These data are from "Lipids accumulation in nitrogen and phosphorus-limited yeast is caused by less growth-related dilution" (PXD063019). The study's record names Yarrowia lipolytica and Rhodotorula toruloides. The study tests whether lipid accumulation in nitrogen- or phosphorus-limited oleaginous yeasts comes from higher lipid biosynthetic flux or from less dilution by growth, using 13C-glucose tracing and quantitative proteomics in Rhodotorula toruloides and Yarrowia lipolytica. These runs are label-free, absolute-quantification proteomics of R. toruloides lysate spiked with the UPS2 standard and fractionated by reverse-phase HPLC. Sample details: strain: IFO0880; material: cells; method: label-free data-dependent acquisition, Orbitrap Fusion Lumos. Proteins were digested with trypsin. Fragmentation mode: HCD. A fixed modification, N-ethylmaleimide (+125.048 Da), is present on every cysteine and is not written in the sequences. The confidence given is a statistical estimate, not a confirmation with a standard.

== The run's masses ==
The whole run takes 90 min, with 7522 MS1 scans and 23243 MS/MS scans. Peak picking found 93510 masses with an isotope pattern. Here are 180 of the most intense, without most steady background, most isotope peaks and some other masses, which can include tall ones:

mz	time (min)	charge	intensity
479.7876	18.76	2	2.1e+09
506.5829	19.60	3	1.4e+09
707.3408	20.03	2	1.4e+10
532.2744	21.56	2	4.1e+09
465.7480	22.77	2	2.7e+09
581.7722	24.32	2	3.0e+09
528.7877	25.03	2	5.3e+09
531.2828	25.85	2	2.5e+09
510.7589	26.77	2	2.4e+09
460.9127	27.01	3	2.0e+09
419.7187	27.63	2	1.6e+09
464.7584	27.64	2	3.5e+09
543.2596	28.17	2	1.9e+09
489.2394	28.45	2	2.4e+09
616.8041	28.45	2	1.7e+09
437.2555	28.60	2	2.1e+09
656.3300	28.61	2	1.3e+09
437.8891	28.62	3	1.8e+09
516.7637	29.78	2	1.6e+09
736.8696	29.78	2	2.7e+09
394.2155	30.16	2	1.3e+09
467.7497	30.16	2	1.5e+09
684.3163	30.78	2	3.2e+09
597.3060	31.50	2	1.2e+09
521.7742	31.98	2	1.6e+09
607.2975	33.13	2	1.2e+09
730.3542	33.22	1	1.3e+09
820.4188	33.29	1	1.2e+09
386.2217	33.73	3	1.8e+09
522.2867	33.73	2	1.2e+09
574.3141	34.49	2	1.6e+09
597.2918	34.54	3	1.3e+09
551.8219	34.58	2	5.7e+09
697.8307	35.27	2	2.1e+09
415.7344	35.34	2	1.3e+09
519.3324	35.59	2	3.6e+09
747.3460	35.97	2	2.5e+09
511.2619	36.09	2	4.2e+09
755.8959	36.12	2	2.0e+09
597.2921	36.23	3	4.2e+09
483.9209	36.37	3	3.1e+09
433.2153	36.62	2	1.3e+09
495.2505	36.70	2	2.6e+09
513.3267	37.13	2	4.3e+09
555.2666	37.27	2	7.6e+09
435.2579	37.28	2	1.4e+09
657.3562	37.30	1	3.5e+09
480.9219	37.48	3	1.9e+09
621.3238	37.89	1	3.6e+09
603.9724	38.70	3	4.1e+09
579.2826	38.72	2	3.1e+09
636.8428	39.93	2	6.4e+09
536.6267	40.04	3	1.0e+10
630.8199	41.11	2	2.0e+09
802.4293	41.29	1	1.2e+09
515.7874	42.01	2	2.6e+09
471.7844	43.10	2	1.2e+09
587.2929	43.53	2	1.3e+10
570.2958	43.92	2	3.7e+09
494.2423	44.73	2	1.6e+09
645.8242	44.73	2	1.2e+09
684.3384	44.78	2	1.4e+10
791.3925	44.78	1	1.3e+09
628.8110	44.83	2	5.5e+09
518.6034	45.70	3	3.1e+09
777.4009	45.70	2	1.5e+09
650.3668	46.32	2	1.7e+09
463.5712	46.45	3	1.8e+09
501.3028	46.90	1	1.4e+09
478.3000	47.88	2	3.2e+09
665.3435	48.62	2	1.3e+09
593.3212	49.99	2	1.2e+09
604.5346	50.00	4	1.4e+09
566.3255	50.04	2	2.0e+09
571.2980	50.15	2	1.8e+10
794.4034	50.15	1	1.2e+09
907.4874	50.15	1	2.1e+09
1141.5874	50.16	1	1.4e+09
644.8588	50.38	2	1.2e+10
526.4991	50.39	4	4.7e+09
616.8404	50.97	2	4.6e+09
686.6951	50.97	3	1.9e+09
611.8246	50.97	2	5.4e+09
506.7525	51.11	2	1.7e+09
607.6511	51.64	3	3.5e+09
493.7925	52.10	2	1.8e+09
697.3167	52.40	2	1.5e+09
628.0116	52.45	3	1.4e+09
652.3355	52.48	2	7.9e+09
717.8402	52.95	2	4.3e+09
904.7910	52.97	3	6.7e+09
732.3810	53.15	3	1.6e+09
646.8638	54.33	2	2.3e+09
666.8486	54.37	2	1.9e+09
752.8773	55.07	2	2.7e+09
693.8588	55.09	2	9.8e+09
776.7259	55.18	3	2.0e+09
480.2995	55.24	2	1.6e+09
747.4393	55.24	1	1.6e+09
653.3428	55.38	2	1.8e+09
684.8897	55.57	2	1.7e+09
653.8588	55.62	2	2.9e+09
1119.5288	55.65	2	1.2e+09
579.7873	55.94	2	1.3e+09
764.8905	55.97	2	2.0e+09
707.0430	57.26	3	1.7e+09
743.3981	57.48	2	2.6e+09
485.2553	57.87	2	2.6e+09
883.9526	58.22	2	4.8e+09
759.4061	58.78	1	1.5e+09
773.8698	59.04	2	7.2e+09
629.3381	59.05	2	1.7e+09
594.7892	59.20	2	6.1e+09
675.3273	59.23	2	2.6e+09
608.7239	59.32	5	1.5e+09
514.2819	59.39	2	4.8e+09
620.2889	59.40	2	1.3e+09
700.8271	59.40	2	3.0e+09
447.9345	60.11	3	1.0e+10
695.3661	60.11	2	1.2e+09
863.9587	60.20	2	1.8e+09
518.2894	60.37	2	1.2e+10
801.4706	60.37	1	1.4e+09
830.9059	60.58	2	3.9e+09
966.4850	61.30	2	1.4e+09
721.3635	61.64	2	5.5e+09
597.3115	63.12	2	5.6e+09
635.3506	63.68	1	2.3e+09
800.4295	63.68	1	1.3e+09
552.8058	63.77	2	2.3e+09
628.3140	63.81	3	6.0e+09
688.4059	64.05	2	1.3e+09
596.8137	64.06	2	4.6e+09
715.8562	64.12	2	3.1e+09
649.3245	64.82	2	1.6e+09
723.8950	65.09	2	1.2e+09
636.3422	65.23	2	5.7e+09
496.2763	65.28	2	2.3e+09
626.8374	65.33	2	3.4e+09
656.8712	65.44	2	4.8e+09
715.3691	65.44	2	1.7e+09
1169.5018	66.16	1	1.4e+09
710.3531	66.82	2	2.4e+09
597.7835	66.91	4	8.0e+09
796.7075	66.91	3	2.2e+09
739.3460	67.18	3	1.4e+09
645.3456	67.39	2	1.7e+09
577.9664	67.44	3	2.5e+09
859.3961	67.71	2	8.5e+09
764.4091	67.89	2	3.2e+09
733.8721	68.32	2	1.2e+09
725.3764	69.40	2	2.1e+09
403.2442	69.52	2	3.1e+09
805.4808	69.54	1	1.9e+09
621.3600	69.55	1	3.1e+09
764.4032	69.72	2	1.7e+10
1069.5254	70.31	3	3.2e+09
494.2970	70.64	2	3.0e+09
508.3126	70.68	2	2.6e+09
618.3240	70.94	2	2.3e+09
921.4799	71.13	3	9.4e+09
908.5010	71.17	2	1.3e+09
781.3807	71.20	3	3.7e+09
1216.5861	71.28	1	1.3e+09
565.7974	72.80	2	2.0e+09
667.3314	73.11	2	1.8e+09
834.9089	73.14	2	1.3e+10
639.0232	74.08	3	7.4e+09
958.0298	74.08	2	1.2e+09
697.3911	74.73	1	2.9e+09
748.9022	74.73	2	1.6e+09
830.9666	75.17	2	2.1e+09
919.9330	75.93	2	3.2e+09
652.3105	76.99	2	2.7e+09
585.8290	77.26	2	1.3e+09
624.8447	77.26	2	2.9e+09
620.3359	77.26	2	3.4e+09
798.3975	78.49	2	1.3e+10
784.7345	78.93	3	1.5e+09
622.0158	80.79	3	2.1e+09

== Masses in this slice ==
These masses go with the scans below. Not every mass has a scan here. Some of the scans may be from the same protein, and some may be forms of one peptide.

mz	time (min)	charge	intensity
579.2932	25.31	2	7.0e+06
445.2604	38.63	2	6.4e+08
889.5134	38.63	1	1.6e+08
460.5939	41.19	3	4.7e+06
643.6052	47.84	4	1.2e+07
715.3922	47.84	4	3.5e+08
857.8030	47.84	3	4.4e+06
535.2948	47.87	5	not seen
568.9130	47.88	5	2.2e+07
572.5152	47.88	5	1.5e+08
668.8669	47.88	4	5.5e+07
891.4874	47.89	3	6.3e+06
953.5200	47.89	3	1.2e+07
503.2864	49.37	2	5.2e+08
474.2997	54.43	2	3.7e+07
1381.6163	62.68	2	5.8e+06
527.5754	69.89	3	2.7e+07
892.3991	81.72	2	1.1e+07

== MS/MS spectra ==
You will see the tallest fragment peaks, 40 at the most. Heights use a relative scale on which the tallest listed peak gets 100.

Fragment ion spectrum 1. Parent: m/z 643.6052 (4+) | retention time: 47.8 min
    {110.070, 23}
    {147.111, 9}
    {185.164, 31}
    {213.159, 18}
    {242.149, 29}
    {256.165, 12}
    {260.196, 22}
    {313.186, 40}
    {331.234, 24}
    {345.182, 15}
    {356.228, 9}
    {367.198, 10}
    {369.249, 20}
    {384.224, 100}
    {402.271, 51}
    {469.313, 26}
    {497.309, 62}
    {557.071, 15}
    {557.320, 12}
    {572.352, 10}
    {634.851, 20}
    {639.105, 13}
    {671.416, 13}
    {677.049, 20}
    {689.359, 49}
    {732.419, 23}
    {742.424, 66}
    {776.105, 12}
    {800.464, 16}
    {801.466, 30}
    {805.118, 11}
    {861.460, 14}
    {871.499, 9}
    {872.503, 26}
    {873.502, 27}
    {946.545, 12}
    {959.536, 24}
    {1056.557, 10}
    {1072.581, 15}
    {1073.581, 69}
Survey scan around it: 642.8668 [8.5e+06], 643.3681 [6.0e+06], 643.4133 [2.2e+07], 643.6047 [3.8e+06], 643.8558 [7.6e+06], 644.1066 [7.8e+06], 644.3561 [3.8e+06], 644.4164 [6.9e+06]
What it could be:
1. GTSTPVHTATTRPLVLLHPSTQTR (high, 85%)
From: BY PROTMAP: gi|342319354|gb|EGU11303.1| Fatty acid synthase [Rhodotorula glutinis ATCC 204091] (FGENESH: predicted gene_1.266, A0A0K3C7H0)
Peak assignments:
110.070 imm. H
345.182 y6(2+)
639.105 precursor-H2O(4+)
677.049 y18(3+)
689.359 y6
742.424 y20(3+)
776.105 y21(3+)
801.466 y14-NH3(2+)
805.118 y22(3+)
873.502 b17(2+)
946.545 y17(2+)

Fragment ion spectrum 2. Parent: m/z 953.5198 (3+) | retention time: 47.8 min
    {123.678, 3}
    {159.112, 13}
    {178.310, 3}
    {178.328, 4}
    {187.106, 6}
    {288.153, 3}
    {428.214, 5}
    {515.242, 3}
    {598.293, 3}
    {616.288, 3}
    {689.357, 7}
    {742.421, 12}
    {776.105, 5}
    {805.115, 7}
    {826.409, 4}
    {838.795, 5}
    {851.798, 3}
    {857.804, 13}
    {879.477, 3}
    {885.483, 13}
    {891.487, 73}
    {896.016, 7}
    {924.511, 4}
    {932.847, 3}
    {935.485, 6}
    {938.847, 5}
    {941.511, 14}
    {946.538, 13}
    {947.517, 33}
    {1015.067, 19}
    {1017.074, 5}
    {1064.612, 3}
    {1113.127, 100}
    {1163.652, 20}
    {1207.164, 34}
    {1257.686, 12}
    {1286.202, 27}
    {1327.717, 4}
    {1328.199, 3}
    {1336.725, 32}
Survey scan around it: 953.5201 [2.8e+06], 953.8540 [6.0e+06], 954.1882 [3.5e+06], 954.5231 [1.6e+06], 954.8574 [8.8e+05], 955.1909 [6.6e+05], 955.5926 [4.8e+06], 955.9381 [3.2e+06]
Relative to scan 1, the neutral mass is about 287.15 Da heavier. Recurring here: scan 1's y6 and y17(2+). Shifted by that mass, divided by the ion's charge: scan 1's b17(2+) to 1017.074 (b20(2+) here).
What it could be:
1. SVTGTSTPVHTATTRPLVLLHPSTQTR (high, 90%)
From: BY PROTMAP: gi|342319354|gb|EGU11303.1| Fatty acid synthase [Rhodotorula glutinis ATCC 204091] (FGENESH: predicted gene_1.266, A0A0K3C7H0)
Peak assignments:
159.112 a2
187.106 b2
288.153 b3
428.214 b5-H2O
515.242 b6-H2O
616.288 b7-H2O
689.357 y6
826.409 y7
857.804 y24(3+)
891.487 y25(3+)
896.016 y16(2+)
924.511 y26(3+)
946.538 y17(2+)
947.517 precursor-H2O(3+)
1015.067 y18(2+)
1017.074 b20(2+)
1064.612 y19(2+)
1113.127 y20(2+)
1163.652 y21(2+)
1207.164 y22(2+)
1257.686 y23(2+)
1286.202 y24(2+)
1327.717 y25-H2O(2+)
1328.199 y25-NH3(2+)
1336.725 y25(2+)

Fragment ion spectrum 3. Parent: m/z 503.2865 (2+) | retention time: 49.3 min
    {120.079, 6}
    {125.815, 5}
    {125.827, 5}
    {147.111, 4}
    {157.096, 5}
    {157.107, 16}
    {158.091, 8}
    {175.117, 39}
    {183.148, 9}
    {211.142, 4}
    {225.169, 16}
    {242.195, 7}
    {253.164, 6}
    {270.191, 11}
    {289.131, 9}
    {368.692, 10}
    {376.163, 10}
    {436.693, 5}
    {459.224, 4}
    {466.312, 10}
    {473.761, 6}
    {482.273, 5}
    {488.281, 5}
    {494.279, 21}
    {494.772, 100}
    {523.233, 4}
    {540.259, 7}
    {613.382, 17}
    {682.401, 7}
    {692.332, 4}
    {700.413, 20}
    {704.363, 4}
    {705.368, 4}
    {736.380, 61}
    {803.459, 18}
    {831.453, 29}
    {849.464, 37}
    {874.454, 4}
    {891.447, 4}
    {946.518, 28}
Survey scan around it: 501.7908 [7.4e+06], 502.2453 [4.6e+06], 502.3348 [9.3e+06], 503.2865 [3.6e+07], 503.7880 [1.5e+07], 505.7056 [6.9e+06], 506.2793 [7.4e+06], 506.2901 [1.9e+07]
What it could be:
1. RLPVFSMR (very high, 99%)
From: BY PROTMAP: gi|342319354|gb|EGU11303.1| Fatty acid synthase [Rhodotorula glutinis ATCC 204091] (FGENESH: predicted gene_1.266, A0A0K3C7H0)
Peak assignments:
120.079 imm. F
157.107 y1-H2O
158.091 y1-NH3
175.117 y1
183.148 int LP-CO
211.142 int LP
242.195 a2
253.164 b2-NH3
270.191 b2
289.131 y2-NH3
368.692 y6(2+)
376.163 y3-NH3
466.312 b4
494.279 precursor-H2O(2+)
494.772 precursor-NH3(2+)
523.233 y4-NH3
540.259 y4
613.382 b5
682.401 b6-H2O
700.413 b6
736.380 y6
803.459 a7
831.453 b7
849.464 y7

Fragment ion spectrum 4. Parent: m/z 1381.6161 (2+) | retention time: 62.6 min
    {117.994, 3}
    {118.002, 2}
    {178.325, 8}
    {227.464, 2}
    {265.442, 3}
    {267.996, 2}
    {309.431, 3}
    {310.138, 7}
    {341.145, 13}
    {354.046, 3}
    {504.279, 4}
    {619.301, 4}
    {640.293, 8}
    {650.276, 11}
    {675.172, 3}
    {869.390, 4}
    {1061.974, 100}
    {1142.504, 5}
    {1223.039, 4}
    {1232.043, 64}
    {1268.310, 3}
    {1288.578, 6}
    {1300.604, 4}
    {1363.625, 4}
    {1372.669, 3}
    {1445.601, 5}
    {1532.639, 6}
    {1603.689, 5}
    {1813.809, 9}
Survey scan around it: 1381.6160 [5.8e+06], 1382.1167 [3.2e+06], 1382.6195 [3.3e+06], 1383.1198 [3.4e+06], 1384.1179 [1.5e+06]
What it could be:
1. DALPGGEPPDPLASSTDSADSYDSGNVK (high, 90%)
From: Uncharacterized protein (FGENESH: predicted gene_3.506, A0A0K3C8W4)
Peak assignments:
310.138 int PPD
341.145 int PGGE
504.279 y5
619.301 y6
640.293 b7
869.390 y8
1061.974 y21(2+)
1142.504 y11
1223.039 y25-H2O(2+)
1232.043 y25(2+)
1288.578 y26(2+)
1445.601 y14
1532.639 y15
1603.689 y16
1813.809 y18

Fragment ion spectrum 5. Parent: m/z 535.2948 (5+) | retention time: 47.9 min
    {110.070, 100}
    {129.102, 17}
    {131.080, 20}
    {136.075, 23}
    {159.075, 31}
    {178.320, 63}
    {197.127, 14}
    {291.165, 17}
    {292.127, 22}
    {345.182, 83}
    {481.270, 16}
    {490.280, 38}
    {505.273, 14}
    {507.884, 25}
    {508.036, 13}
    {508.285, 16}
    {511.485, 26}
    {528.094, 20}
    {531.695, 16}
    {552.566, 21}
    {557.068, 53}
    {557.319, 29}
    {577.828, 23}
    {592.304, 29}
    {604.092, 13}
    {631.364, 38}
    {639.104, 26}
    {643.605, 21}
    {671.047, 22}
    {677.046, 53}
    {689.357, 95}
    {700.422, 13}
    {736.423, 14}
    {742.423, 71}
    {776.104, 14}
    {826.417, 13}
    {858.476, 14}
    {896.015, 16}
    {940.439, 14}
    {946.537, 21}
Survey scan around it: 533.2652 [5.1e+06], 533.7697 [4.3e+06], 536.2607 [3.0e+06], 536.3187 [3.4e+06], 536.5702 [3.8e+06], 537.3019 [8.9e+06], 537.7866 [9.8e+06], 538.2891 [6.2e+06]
Relative to scan 1, this peptide measures about 101.05 Da heavier. The peaks in common include scan 1's y6, y6(2+), y17(2+), y18(3+), y20(3+) and y21(3+).
What it could be:
1. TGTSTPVHTATTRPLVLLHPSTQTR (high, 90%)
From: BY PROTMAP: gi|342319354|gb|EGU11303.1| Fatty acid synthase [Rhodotorula glutinis ATCC 204091] (FGENESH: predicted gene_1.266, A0A0K3C7H0)
Peak assignments:
110.070 imm. H
131.080 a2
159.075 b2
197.127 int PV
345.182 y6(2+)
505.273 y4
531.695 precursor-H2O(5+)
592.304 y5
631.364 y17(3+)
677.046 y18(3+)
689.357 y6
742.423 y20(3+)
776.104 y21(3+)
826.417 y7
858.476 b17-H2O(2+)
896.015 y16(2+)
946.537 y17(2+)

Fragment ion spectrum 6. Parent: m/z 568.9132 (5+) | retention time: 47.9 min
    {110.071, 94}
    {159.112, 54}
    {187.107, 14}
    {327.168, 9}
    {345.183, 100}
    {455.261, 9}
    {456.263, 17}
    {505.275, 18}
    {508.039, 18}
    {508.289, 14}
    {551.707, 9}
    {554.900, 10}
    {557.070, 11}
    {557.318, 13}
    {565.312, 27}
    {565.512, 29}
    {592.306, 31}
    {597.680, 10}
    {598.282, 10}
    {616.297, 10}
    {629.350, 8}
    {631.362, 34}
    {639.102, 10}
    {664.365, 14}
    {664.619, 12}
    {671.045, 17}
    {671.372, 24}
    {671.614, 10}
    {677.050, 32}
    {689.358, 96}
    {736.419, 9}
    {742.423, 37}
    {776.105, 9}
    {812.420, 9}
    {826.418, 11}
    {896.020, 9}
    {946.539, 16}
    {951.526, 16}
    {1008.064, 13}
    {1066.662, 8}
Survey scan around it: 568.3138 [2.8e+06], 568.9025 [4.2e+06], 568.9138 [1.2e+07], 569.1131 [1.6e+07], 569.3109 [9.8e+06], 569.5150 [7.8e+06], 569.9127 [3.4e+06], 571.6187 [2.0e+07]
What it could be:
1. SVT[Dehydrated]GTSTPVHTATTRPLVLLHPSTQTR (very low, 25%)
2. SVTGT[Dehydrated]STPVHTATTRPLVLLHPSTQTR (very low, 5%)
3. SVTGTST[Dehydrated]PVHTATTRPLVLLHPSTQTR (very low, 5%)
From: BY PROTMAP: gi|342319354|gb|EGU11303.1| Fatty acid synthase [Rhodotorula glutinis ATCC 204091] (FGENESH: predicted gene_1.266, A0A0K3C7H0), if the peptide is right
Peak assignments, taking the likeliest candidate:
110.071 imm. H
159.112 a2
187.107 b2
327.168 b4
345.183 y6(2+)
505.275 y4
565.312 precursor-H2O(5+)
565.512 precursor-NH3(5+)
592.306 y5
597.680 y16(3+)
598.282 b7-H2O
616.297 b7
631.362 y17(3+)
677.050 y18(3+)
689.358 y6
742.423 y20(3+)
776.105 y21(3+)
812.420 b9
826.418 y7
896.020 y16(2+)
946.539 y17(2+)
951.526 b19(2+)
1008.064 b20(2+)

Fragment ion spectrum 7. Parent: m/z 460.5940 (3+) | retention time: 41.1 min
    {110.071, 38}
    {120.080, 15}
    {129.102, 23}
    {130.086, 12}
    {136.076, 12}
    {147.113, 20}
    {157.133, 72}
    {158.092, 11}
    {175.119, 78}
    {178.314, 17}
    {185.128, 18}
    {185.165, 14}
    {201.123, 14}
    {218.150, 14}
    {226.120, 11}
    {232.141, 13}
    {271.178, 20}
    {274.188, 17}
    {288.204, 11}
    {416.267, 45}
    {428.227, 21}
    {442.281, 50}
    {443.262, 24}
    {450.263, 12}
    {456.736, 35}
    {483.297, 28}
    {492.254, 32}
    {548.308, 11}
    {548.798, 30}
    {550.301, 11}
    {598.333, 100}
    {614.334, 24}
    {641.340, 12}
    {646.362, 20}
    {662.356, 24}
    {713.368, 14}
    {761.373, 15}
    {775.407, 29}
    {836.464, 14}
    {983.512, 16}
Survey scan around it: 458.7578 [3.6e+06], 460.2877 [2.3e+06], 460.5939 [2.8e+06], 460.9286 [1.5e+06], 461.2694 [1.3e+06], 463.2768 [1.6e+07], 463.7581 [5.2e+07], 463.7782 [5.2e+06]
What it could be:
1. ALVIAHEYPPAAK (very high, 99%)
From: BY PROTMAP: gi|342319354|gb|EGU11303.1| Fatty acid synthase [Rhodotorula glutinis ATCC 204091] (FGENESH: predicted gene_1.266, A0A0K3C7H0)
Peak assignments:
110.071 imm. H
129.102 y1-H2O
130.086 y1-NH3
136.076 imm. Y
147.113 y1
157.133 a2
185.128 b2
201.123 y2-NH3
218.150 y2
271.178 y3-H2O
456.736 y8(2+)
483.297 y5
492.254 y9(2+)
548.798 y10(2+)
598.333 y11(2+)
646.362 y6
775.407 y7
983.512 y9

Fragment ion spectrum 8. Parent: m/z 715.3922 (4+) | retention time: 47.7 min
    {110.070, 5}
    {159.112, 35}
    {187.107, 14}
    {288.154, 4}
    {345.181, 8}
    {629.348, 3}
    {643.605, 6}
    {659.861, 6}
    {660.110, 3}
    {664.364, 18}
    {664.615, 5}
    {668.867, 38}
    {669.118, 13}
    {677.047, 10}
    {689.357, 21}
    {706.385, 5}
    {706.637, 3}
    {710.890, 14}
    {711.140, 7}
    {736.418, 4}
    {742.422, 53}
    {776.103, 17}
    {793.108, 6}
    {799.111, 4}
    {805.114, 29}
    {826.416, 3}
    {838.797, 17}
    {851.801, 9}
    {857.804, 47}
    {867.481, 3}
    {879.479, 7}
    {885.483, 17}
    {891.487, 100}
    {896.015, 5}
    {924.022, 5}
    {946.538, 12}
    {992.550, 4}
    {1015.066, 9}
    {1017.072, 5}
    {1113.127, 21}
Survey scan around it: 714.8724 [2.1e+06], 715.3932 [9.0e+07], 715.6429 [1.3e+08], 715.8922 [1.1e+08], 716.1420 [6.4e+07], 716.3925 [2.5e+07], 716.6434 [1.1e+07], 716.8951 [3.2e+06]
Same neutral mass as scan 2, in a different charge state and at about the same time. Shared peaks include that scan's y6, y7, y16(2+), y17(2+), y18(2+), y20(2+), y24(3+) and y25(3+).
What it could be:
1. SVTGTSTPVHTATTRPLVLLHPSTQTR (high, 90%)
From: BY PROTMAP: gi|342319354|gb|EGU11303.1| Fatty acid synthase [Rhodotorula glutinis ATCC 204091] (FGENESH: predicted gene_1.266, A0A0K3C7H0)
Peak assignments:
110.070 imm. H
159.112 a2
187.107 b2
288.154 b3
643.605 y24(4+)
668.867 y25(4+)
669.118 y25(4+) iso1
677.047 y18(3+)
689.357 y6
710.890 precursor-H2O(4+)
711.140 precursor-NH3(4+)
742.422 y20(3+)
776.103 y21(3+)
805.114 y22(3+)
826.416 y7
838.797 y23(3+)
857.804 y24(3+)
891.487 y25(3+)
896.015 y16(2+)
946.538 y17(2+)
1015.066 y18(2+)
1017.072 b20(2+)
1113.127 y20(2+)

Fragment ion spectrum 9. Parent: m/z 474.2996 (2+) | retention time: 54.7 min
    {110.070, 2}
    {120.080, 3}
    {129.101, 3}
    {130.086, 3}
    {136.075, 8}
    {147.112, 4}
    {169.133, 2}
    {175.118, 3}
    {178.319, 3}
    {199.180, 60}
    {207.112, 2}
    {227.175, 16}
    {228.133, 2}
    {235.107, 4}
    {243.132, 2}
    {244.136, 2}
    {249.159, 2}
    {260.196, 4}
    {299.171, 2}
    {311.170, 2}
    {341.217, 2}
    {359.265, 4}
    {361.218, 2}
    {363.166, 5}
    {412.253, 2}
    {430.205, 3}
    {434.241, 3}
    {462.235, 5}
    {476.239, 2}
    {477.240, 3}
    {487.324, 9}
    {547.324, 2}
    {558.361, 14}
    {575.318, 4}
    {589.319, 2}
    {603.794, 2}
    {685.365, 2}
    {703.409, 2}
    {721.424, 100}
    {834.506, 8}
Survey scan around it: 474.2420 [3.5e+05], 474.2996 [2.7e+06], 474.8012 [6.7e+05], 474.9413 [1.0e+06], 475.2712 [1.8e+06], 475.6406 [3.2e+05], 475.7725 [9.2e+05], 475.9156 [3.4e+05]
What it could be:
1. LIYAGAVLK (very high, 99%)
From: BAG domain-containing protein (AAT19DRAFT_13298, A0A2T0AE40)
Peak assignments:
129.101 y1-H2O
130.086 y1-NH3
136.075 imm. Y
147.112 y1
199.180 a2
207.112 int YA-CO
227.175 b2
228.133 int GAV
235.107 int YA
260.196 y2
299.171 int AGAV
341.217 int GAVL
359.265 y3
361.218 y7(2+)
363.166 int YAGA
487.324 y5
558.361 y6
721.424 y7
834.506 y8

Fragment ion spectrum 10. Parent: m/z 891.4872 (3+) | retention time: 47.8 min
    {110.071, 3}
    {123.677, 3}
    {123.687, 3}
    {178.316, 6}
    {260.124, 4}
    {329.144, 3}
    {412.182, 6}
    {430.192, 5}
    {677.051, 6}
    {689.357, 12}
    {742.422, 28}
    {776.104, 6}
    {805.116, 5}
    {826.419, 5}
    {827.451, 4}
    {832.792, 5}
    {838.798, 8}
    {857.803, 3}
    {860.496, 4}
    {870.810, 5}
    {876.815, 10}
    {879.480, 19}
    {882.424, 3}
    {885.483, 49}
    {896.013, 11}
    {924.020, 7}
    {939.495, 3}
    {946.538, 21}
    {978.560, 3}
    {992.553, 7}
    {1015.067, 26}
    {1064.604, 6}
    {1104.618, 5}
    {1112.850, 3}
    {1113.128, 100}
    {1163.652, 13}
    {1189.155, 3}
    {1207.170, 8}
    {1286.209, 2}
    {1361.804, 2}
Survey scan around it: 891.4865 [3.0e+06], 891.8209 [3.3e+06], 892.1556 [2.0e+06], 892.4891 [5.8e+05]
The same neutral mass as scan 5, in a different charge state and at about the same time. Shared peaks include that scan's y6, y7, y16(2+) and y17(2+).
What it could be:
1. TGTSTPVHTATTRPLVLLHPSTQTR (very high, 99%)
From: BY PROTMAP: gi|342319354|gb|EGU11303.1| Fatty acid synthase [Rhodotorula glutinis ATCC 204091] (FGENESH: predicted gene_1.266, A0A0K3C7H0)
Peak assignments:
110.071 imm. H
260.124 b3
329.144 b4-H2O
430.192 b5-H2O
689.357 y6
805.116 y22(3+)
826.419 y7
838.798 y23(3+)
857.803 y24(3+)
860.496 y15(2+)
882.424 b9
885.483 precursor-H2O(3+)
896.013 y16(2+)
924.020 b18(2+)
939.495 y8
946.538 y17(2+)
992.553 b19(2+)
1015.067 y18(2+)
1064.604 y19(2+)
1104.618 y20-NH3(2+)
1113.128 y20(2+)
1163.652 y21(2+)
1207.170 y22(2+)
1286.209 y24(2+)
1361.804 y12

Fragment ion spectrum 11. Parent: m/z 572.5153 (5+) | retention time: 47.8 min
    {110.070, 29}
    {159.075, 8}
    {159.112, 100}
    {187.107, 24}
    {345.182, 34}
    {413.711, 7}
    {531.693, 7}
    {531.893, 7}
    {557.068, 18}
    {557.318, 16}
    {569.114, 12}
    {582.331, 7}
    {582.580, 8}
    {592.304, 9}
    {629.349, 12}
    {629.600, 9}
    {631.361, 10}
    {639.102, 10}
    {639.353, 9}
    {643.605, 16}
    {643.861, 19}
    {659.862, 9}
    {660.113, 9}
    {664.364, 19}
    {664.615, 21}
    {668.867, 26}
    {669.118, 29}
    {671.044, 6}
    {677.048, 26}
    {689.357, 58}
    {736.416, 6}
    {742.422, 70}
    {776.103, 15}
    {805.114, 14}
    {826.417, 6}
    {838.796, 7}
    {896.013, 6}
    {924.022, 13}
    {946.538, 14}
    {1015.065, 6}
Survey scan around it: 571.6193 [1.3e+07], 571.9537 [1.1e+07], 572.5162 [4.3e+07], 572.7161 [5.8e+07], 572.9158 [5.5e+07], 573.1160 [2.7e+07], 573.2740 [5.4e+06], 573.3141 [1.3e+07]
The same neutral mass as scan 8, at another charge and at about the same time. The peaks in common include that scan's y16(2+), y17(2+), y18(2+), y18(3+), y20(3+), y21(3+), y22(3+) and y23(3+).
What it could be:
1. SVTGTSTPVHTATTRPLVLLHPSTQTR (high, 90%)
From: BY PROTMAP: gi|342319354|gb|EGU11303.1| Fatty acid synthase [Rhodotorula glutinis ATCC 204091] (FGENESH: predicted gene_1.266, A0A0K3C7H0)
Peak assignments:
110.070 imm. H
159.075 int TG
159.112 a2
187.107 b2
413.711 y7(2+)
569.114 precursor-NH3(5+)
592.304 y5
631.361 y17(3+)
677.048 y18(3+)
689.357 y6
742.422 y20(3+)
776.103 y21(3+)
805.114 y22(3+)
826.417 y7
838.796 y23(3+)
896.013 y16(2+)
946.538 y17(2+)
1015.065 y18(2+)

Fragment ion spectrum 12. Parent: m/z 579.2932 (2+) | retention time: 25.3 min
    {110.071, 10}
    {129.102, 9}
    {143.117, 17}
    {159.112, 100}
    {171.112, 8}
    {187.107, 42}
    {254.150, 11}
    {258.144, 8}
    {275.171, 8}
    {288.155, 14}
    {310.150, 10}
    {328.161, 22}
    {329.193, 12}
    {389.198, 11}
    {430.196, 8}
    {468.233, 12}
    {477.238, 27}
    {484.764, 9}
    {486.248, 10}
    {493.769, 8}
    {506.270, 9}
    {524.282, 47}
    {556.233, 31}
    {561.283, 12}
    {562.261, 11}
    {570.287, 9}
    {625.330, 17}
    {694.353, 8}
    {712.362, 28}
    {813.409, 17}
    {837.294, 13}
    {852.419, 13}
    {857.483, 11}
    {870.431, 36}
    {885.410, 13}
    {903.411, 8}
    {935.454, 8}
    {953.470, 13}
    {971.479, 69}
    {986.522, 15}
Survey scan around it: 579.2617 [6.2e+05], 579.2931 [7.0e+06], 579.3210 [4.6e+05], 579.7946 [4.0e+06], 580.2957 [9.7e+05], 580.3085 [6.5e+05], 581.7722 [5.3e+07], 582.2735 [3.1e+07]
Compared with scan 2, the neutral mass is about 1700.97 Da lighter. Recurring here: that scan's b2 and b3. Moved by the same mass, divided by the ion's charge: that scan's y25(2+) to 486.248 (y10(2+) here).
What it could be:
1. SVTGTSTPVHTA (very high, 99%)
From: BY PROTMAP: gi|342319354|gb|EGU11303.1| Fatty acid synthase [Rhodotorula glutinis ATCC 204091] (FGENESH: predicted gene_1.266, A0A0K3C7H0)
Peak assignments:
110.071 imm. H
159.112 a2
187.107 b2
258.144 int VTG
288.155 b3
310.150 y3-H2O
328.161 y3
477.238 y10-H2O(2+)
486.248 y10(2+)
506.270 y5-H2O
524.282 y5
570.287 precursor-H2O(2+)
625.330 y6
694.353 y7-H2O
712.362 y7
813.409 y8
852.419 y9-H2O
870.431 y9
953.470 y10-H2O
971.479 y10

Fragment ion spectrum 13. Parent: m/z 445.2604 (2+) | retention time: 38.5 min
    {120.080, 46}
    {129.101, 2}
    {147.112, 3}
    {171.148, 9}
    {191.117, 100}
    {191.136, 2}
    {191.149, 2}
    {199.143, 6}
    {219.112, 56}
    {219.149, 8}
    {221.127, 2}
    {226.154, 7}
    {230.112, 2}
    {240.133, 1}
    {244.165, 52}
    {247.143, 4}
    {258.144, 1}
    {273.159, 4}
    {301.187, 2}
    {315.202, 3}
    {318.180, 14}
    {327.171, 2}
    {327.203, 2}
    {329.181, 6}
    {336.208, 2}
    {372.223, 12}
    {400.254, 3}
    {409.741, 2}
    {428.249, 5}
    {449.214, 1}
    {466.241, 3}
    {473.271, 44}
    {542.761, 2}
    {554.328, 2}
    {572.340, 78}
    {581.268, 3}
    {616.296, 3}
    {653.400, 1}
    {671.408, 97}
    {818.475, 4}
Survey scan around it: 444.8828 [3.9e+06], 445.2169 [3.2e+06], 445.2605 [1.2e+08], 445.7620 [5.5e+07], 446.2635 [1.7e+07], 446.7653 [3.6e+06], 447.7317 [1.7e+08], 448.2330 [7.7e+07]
What it could be:
1. AFVVTGAPK (very high, 99%)
From: BY PROTMAP: gi|342319354|gb|EGU11303.1| Fatty acid synthase [Rhodotorula glutinis ATCC 204091] (FGENESH: predicted gene_1.266, A0A0K3C7H0)
Peak assignments:
120.080 imm. F
129.101 y1-H2O
147.112 y1
171.148 int VV-CO
191.117 a2
199.143 int VV
219.112 b2
219.149 int FV-CO
226.154 y2-H2O
230.112 int TGA
240.133 int VTG-H2O
244.165 y2
247.143 int FV
258.144 int VTG
315.202 y3
318.180 b3
327.203 y7-H2O(2+)
329.181 int VTGA
336.208 y7(2+)
372.223 y4
409.741 y8(2+)
473.271 y5
554.328 y6-H2O
572.340 y6
653.400 y7-H2O
671.408 y7
818.475 y8

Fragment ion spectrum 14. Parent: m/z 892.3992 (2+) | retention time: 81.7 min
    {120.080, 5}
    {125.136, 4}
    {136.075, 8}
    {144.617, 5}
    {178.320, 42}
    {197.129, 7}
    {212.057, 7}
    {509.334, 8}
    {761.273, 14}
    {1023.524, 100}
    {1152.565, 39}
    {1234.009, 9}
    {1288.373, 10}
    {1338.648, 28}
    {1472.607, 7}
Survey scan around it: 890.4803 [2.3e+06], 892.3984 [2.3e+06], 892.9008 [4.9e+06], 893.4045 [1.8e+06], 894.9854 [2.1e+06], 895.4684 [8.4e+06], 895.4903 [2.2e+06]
What it could be:
1. DGSDAWEPFYEQALR (low, 60%)
From: BY PROTMAP: gi|342319354|gb|EGU11303.1| Fatty acid synthase [Rhodotorula glutinis ATCC 204091] (FGENESH: predicted gene_1.266, A0A0K3C7H0), if the peptide is right
Peak assignments:
120.080 imm. F
136.075 imm. Y
761.273 b7
1023.524 y8
1152.565 y9
1338.648 y10

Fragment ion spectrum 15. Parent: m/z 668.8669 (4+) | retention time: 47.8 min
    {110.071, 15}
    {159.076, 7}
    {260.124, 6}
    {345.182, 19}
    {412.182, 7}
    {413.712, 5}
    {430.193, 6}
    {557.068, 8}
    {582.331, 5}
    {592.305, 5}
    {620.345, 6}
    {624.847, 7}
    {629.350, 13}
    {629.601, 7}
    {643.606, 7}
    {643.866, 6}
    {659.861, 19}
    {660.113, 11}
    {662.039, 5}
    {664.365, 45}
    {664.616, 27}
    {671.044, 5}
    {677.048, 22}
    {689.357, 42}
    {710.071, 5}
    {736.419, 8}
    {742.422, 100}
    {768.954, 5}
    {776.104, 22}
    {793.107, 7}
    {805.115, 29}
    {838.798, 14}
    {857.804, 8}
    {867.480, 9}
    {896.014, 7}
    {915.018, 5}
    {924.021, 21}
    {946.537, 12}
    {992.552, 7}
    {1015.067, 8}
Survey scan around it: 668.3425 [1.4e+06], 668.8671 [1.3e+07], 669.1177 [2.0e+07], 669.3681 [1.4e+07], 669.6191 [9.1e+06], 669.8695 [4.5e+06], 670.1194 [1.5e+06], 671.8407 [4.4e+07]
Same neutral mass as scan 5, at another charge and at about the same time. Shared peaks include scan 5's y5, y6, y6(2+), y16(2+), y17(2+), y18(3+), y20(3+) and y21(3+).
What it could be:
1. TGTSTPVHTATTRPLVLLHPSTQTR (very high, 99%)
From: BY PROTMAP: gi|342319354|gb|EGU11303.1| Fatty acid synthase [Rhodotorula glutinis ATCC 204091] (FGENESH: predicted gene_1.266, A0A0K3C7H0)
Peak assignments:
110.071 imm. H
159.076 b2
260.124 b3
345.182 y6(2+)
413.712 y7(2+)
430.193 b5-H2O
592.305 y5
629.350 y23(4+)
629.601 y23(4+) iso1
643.606 y24(4+)
662.039 b19(3+)
664.365 precursor-H2O(4+)
664.616 precursor-NH3(4+)
677.048 y18(3+)
689.357 y6
710.071 y19(3+)
742.422 y20(3+)
776.104 y21(3+)
805.115 y22(3+)
838.798 y23(3+)
857.804 y24(3+)
867.480 b17(2+)
896.014 y16(2+)
915.018 b18-H2O(2+)
924.021 b18(2+)
946.537 y17(2+)
992.552 b19(2+)
1015.067 y18(2+)

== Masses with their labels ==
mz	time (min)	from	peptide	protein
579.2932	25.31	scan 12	SVTGTSTPVHTA	BY PROTMAP: gi|342319354|gb|EGU11303.1| Fatty acid synthase [Rhodotorula glutinis ATCC 204091] (A0A0K3C7H0)
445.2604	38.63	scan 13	AFVVTGAPK	BY PROTMAP: gi|342319354|gb|EGU11303.1| Fatty acid synthase [Rhodotorula glutinis ATCC 204091] (A0A0K3C7H0)
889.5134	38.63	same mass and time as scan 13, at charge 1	AFVVTGAPK	BY PROTMAP: gi|342319354|gb|EGU11303.1| Fatty acid synthase [Rhodotorula glutinis ATCC 204091] (A0A0K3C7H0)
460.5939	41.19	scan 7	ALVIAHEYPPAAK	BY PROTMAP: gi|342319354|gb|EGU11303.1| Fatty acid synthase [Rhodotorula glutinis ATCC 204091] (A0A0K3C7H0)
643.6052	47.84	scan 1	GTSTPVHTATTRPLVLLHPSTQTR	BY PROTMAP: gi|342319354|gb|EGU11303.1| Fatty acid synthase [Rhodotorula glutinis ATCC 204091] (A0A0K3C7H0)
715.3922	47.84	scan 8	SVTGTSTPVHTATTRPLVLLHPSTQTR	BY PROTMAP: gi|342319354|gb|EGU11303.1| Fatty acid synthase [Rhodotorula glutinis ATCC 204091] (A0A0K3C7H0)
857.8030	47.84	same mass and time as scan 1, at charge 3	GTSTPVHTATTRPLVLLHPSTQTR	BY PROTMAP: gi|342319354|gb|EGU11303.1| Fatty acid synthase [Rhodotorula glutinis ATCC 204091] (A0A0K3C7H0)
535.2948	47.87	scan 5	TGTSTPVHTATTRPLVLLHPSTQTR	BY PROTMAP: gi|342319354|gb|EGU11303.1| Fatty acid synthase [Rhodotorula glutinis ATCC 204091] (A0A0K3C7H0)
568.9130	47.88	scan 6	SVT[Dehydrated]GTSTPVHTATTRPLVLLHPSTQTR (only a guess)	BY PROTMAP: gi|342319354|gb|EGU11303.1| Fatty acid synthase [Rhodotorula glutinis ATCC 204091] (A0A0K3C7H0), if the peptide is right
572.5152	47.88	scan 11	SVTGTSTPVHTATTRPLVLLHPSTQTR	BY PROTMAP: gi|342319354|gb|EGU11303.1| Fatty acid synthase [Rhodotorula glutinis ATCC 204091] (A0A0K3C7H0)
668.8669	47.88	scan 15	TGTSTPVHTATTRPLVLLHPSTQTR	BY PROTMAP: gi|342319354|gb|EGU11303.1| Fatty acid synthase [Rhodotorula glutinis ATCC 204091] (A0A0K3C7H0)
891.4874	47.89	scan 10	TGTSTPVHTATTRPLVLLHPSTQTR	BY PROTMAP: gi|342319354|gb|EGU11303.1| Fatty acid synthase [Rhodotorula glutinis ATCC 204091] (A0A0K3C7H0)
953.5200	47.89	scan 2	SVTGTSTPVHTATTRPLVLLHPSTQTR	BY PROTMAP: gi|342319354|gb|EGU11303.1| Fatty acid synthase [Rhodotorula glutinis ATCC 204091] (A0A0K3C7H0)
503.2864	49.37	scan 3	RLPVFSMR	BY PROTMAP: gi|342319354|gb|EGU11303.1| Fatty acid synthase [Rhodotorula glutinis ATCC 204091] (A0A0K3C7H0)
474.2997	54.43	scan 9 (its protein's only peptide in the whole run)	LIYAGAVLK	BAG domain-containing protein (A0A2T0AE40) (rests on one peptide)
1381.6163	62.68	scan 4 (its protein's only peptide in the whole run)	DALPGGEPPDPLASSTDSADSYDSGNVK	Uncharacterized protein (A0A0K3C8W4) (rests on one peptide)
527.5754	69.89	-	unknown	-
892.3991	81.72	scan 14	DGSDAWEPFYEQALR (uncertain)	BY PROTMAP: gi|342319354|gb|EGU11303.1| Fatty acid synthase [Rhodotorula glutinis ATCC 204091] (A0A0K3C7H0), if the peptide is right

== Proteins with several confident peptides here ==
- Scans 1, 2, 3, 5, 7, 8, 10, 11, 12, 13 and 15: 7 peptides of BY PROTMAP: gi|342319354|gb|EGU11303.1| Fatty acid synthase [Rhodotorula glutinis ATCC 204091] (FGENESH: predicted gene_1.266, A0A0K3C7H0). These scans cover residues 44-70, 350-362, 458-466 and 494-501 of its 1302 residues. Scans 6 and 14 may belong here too.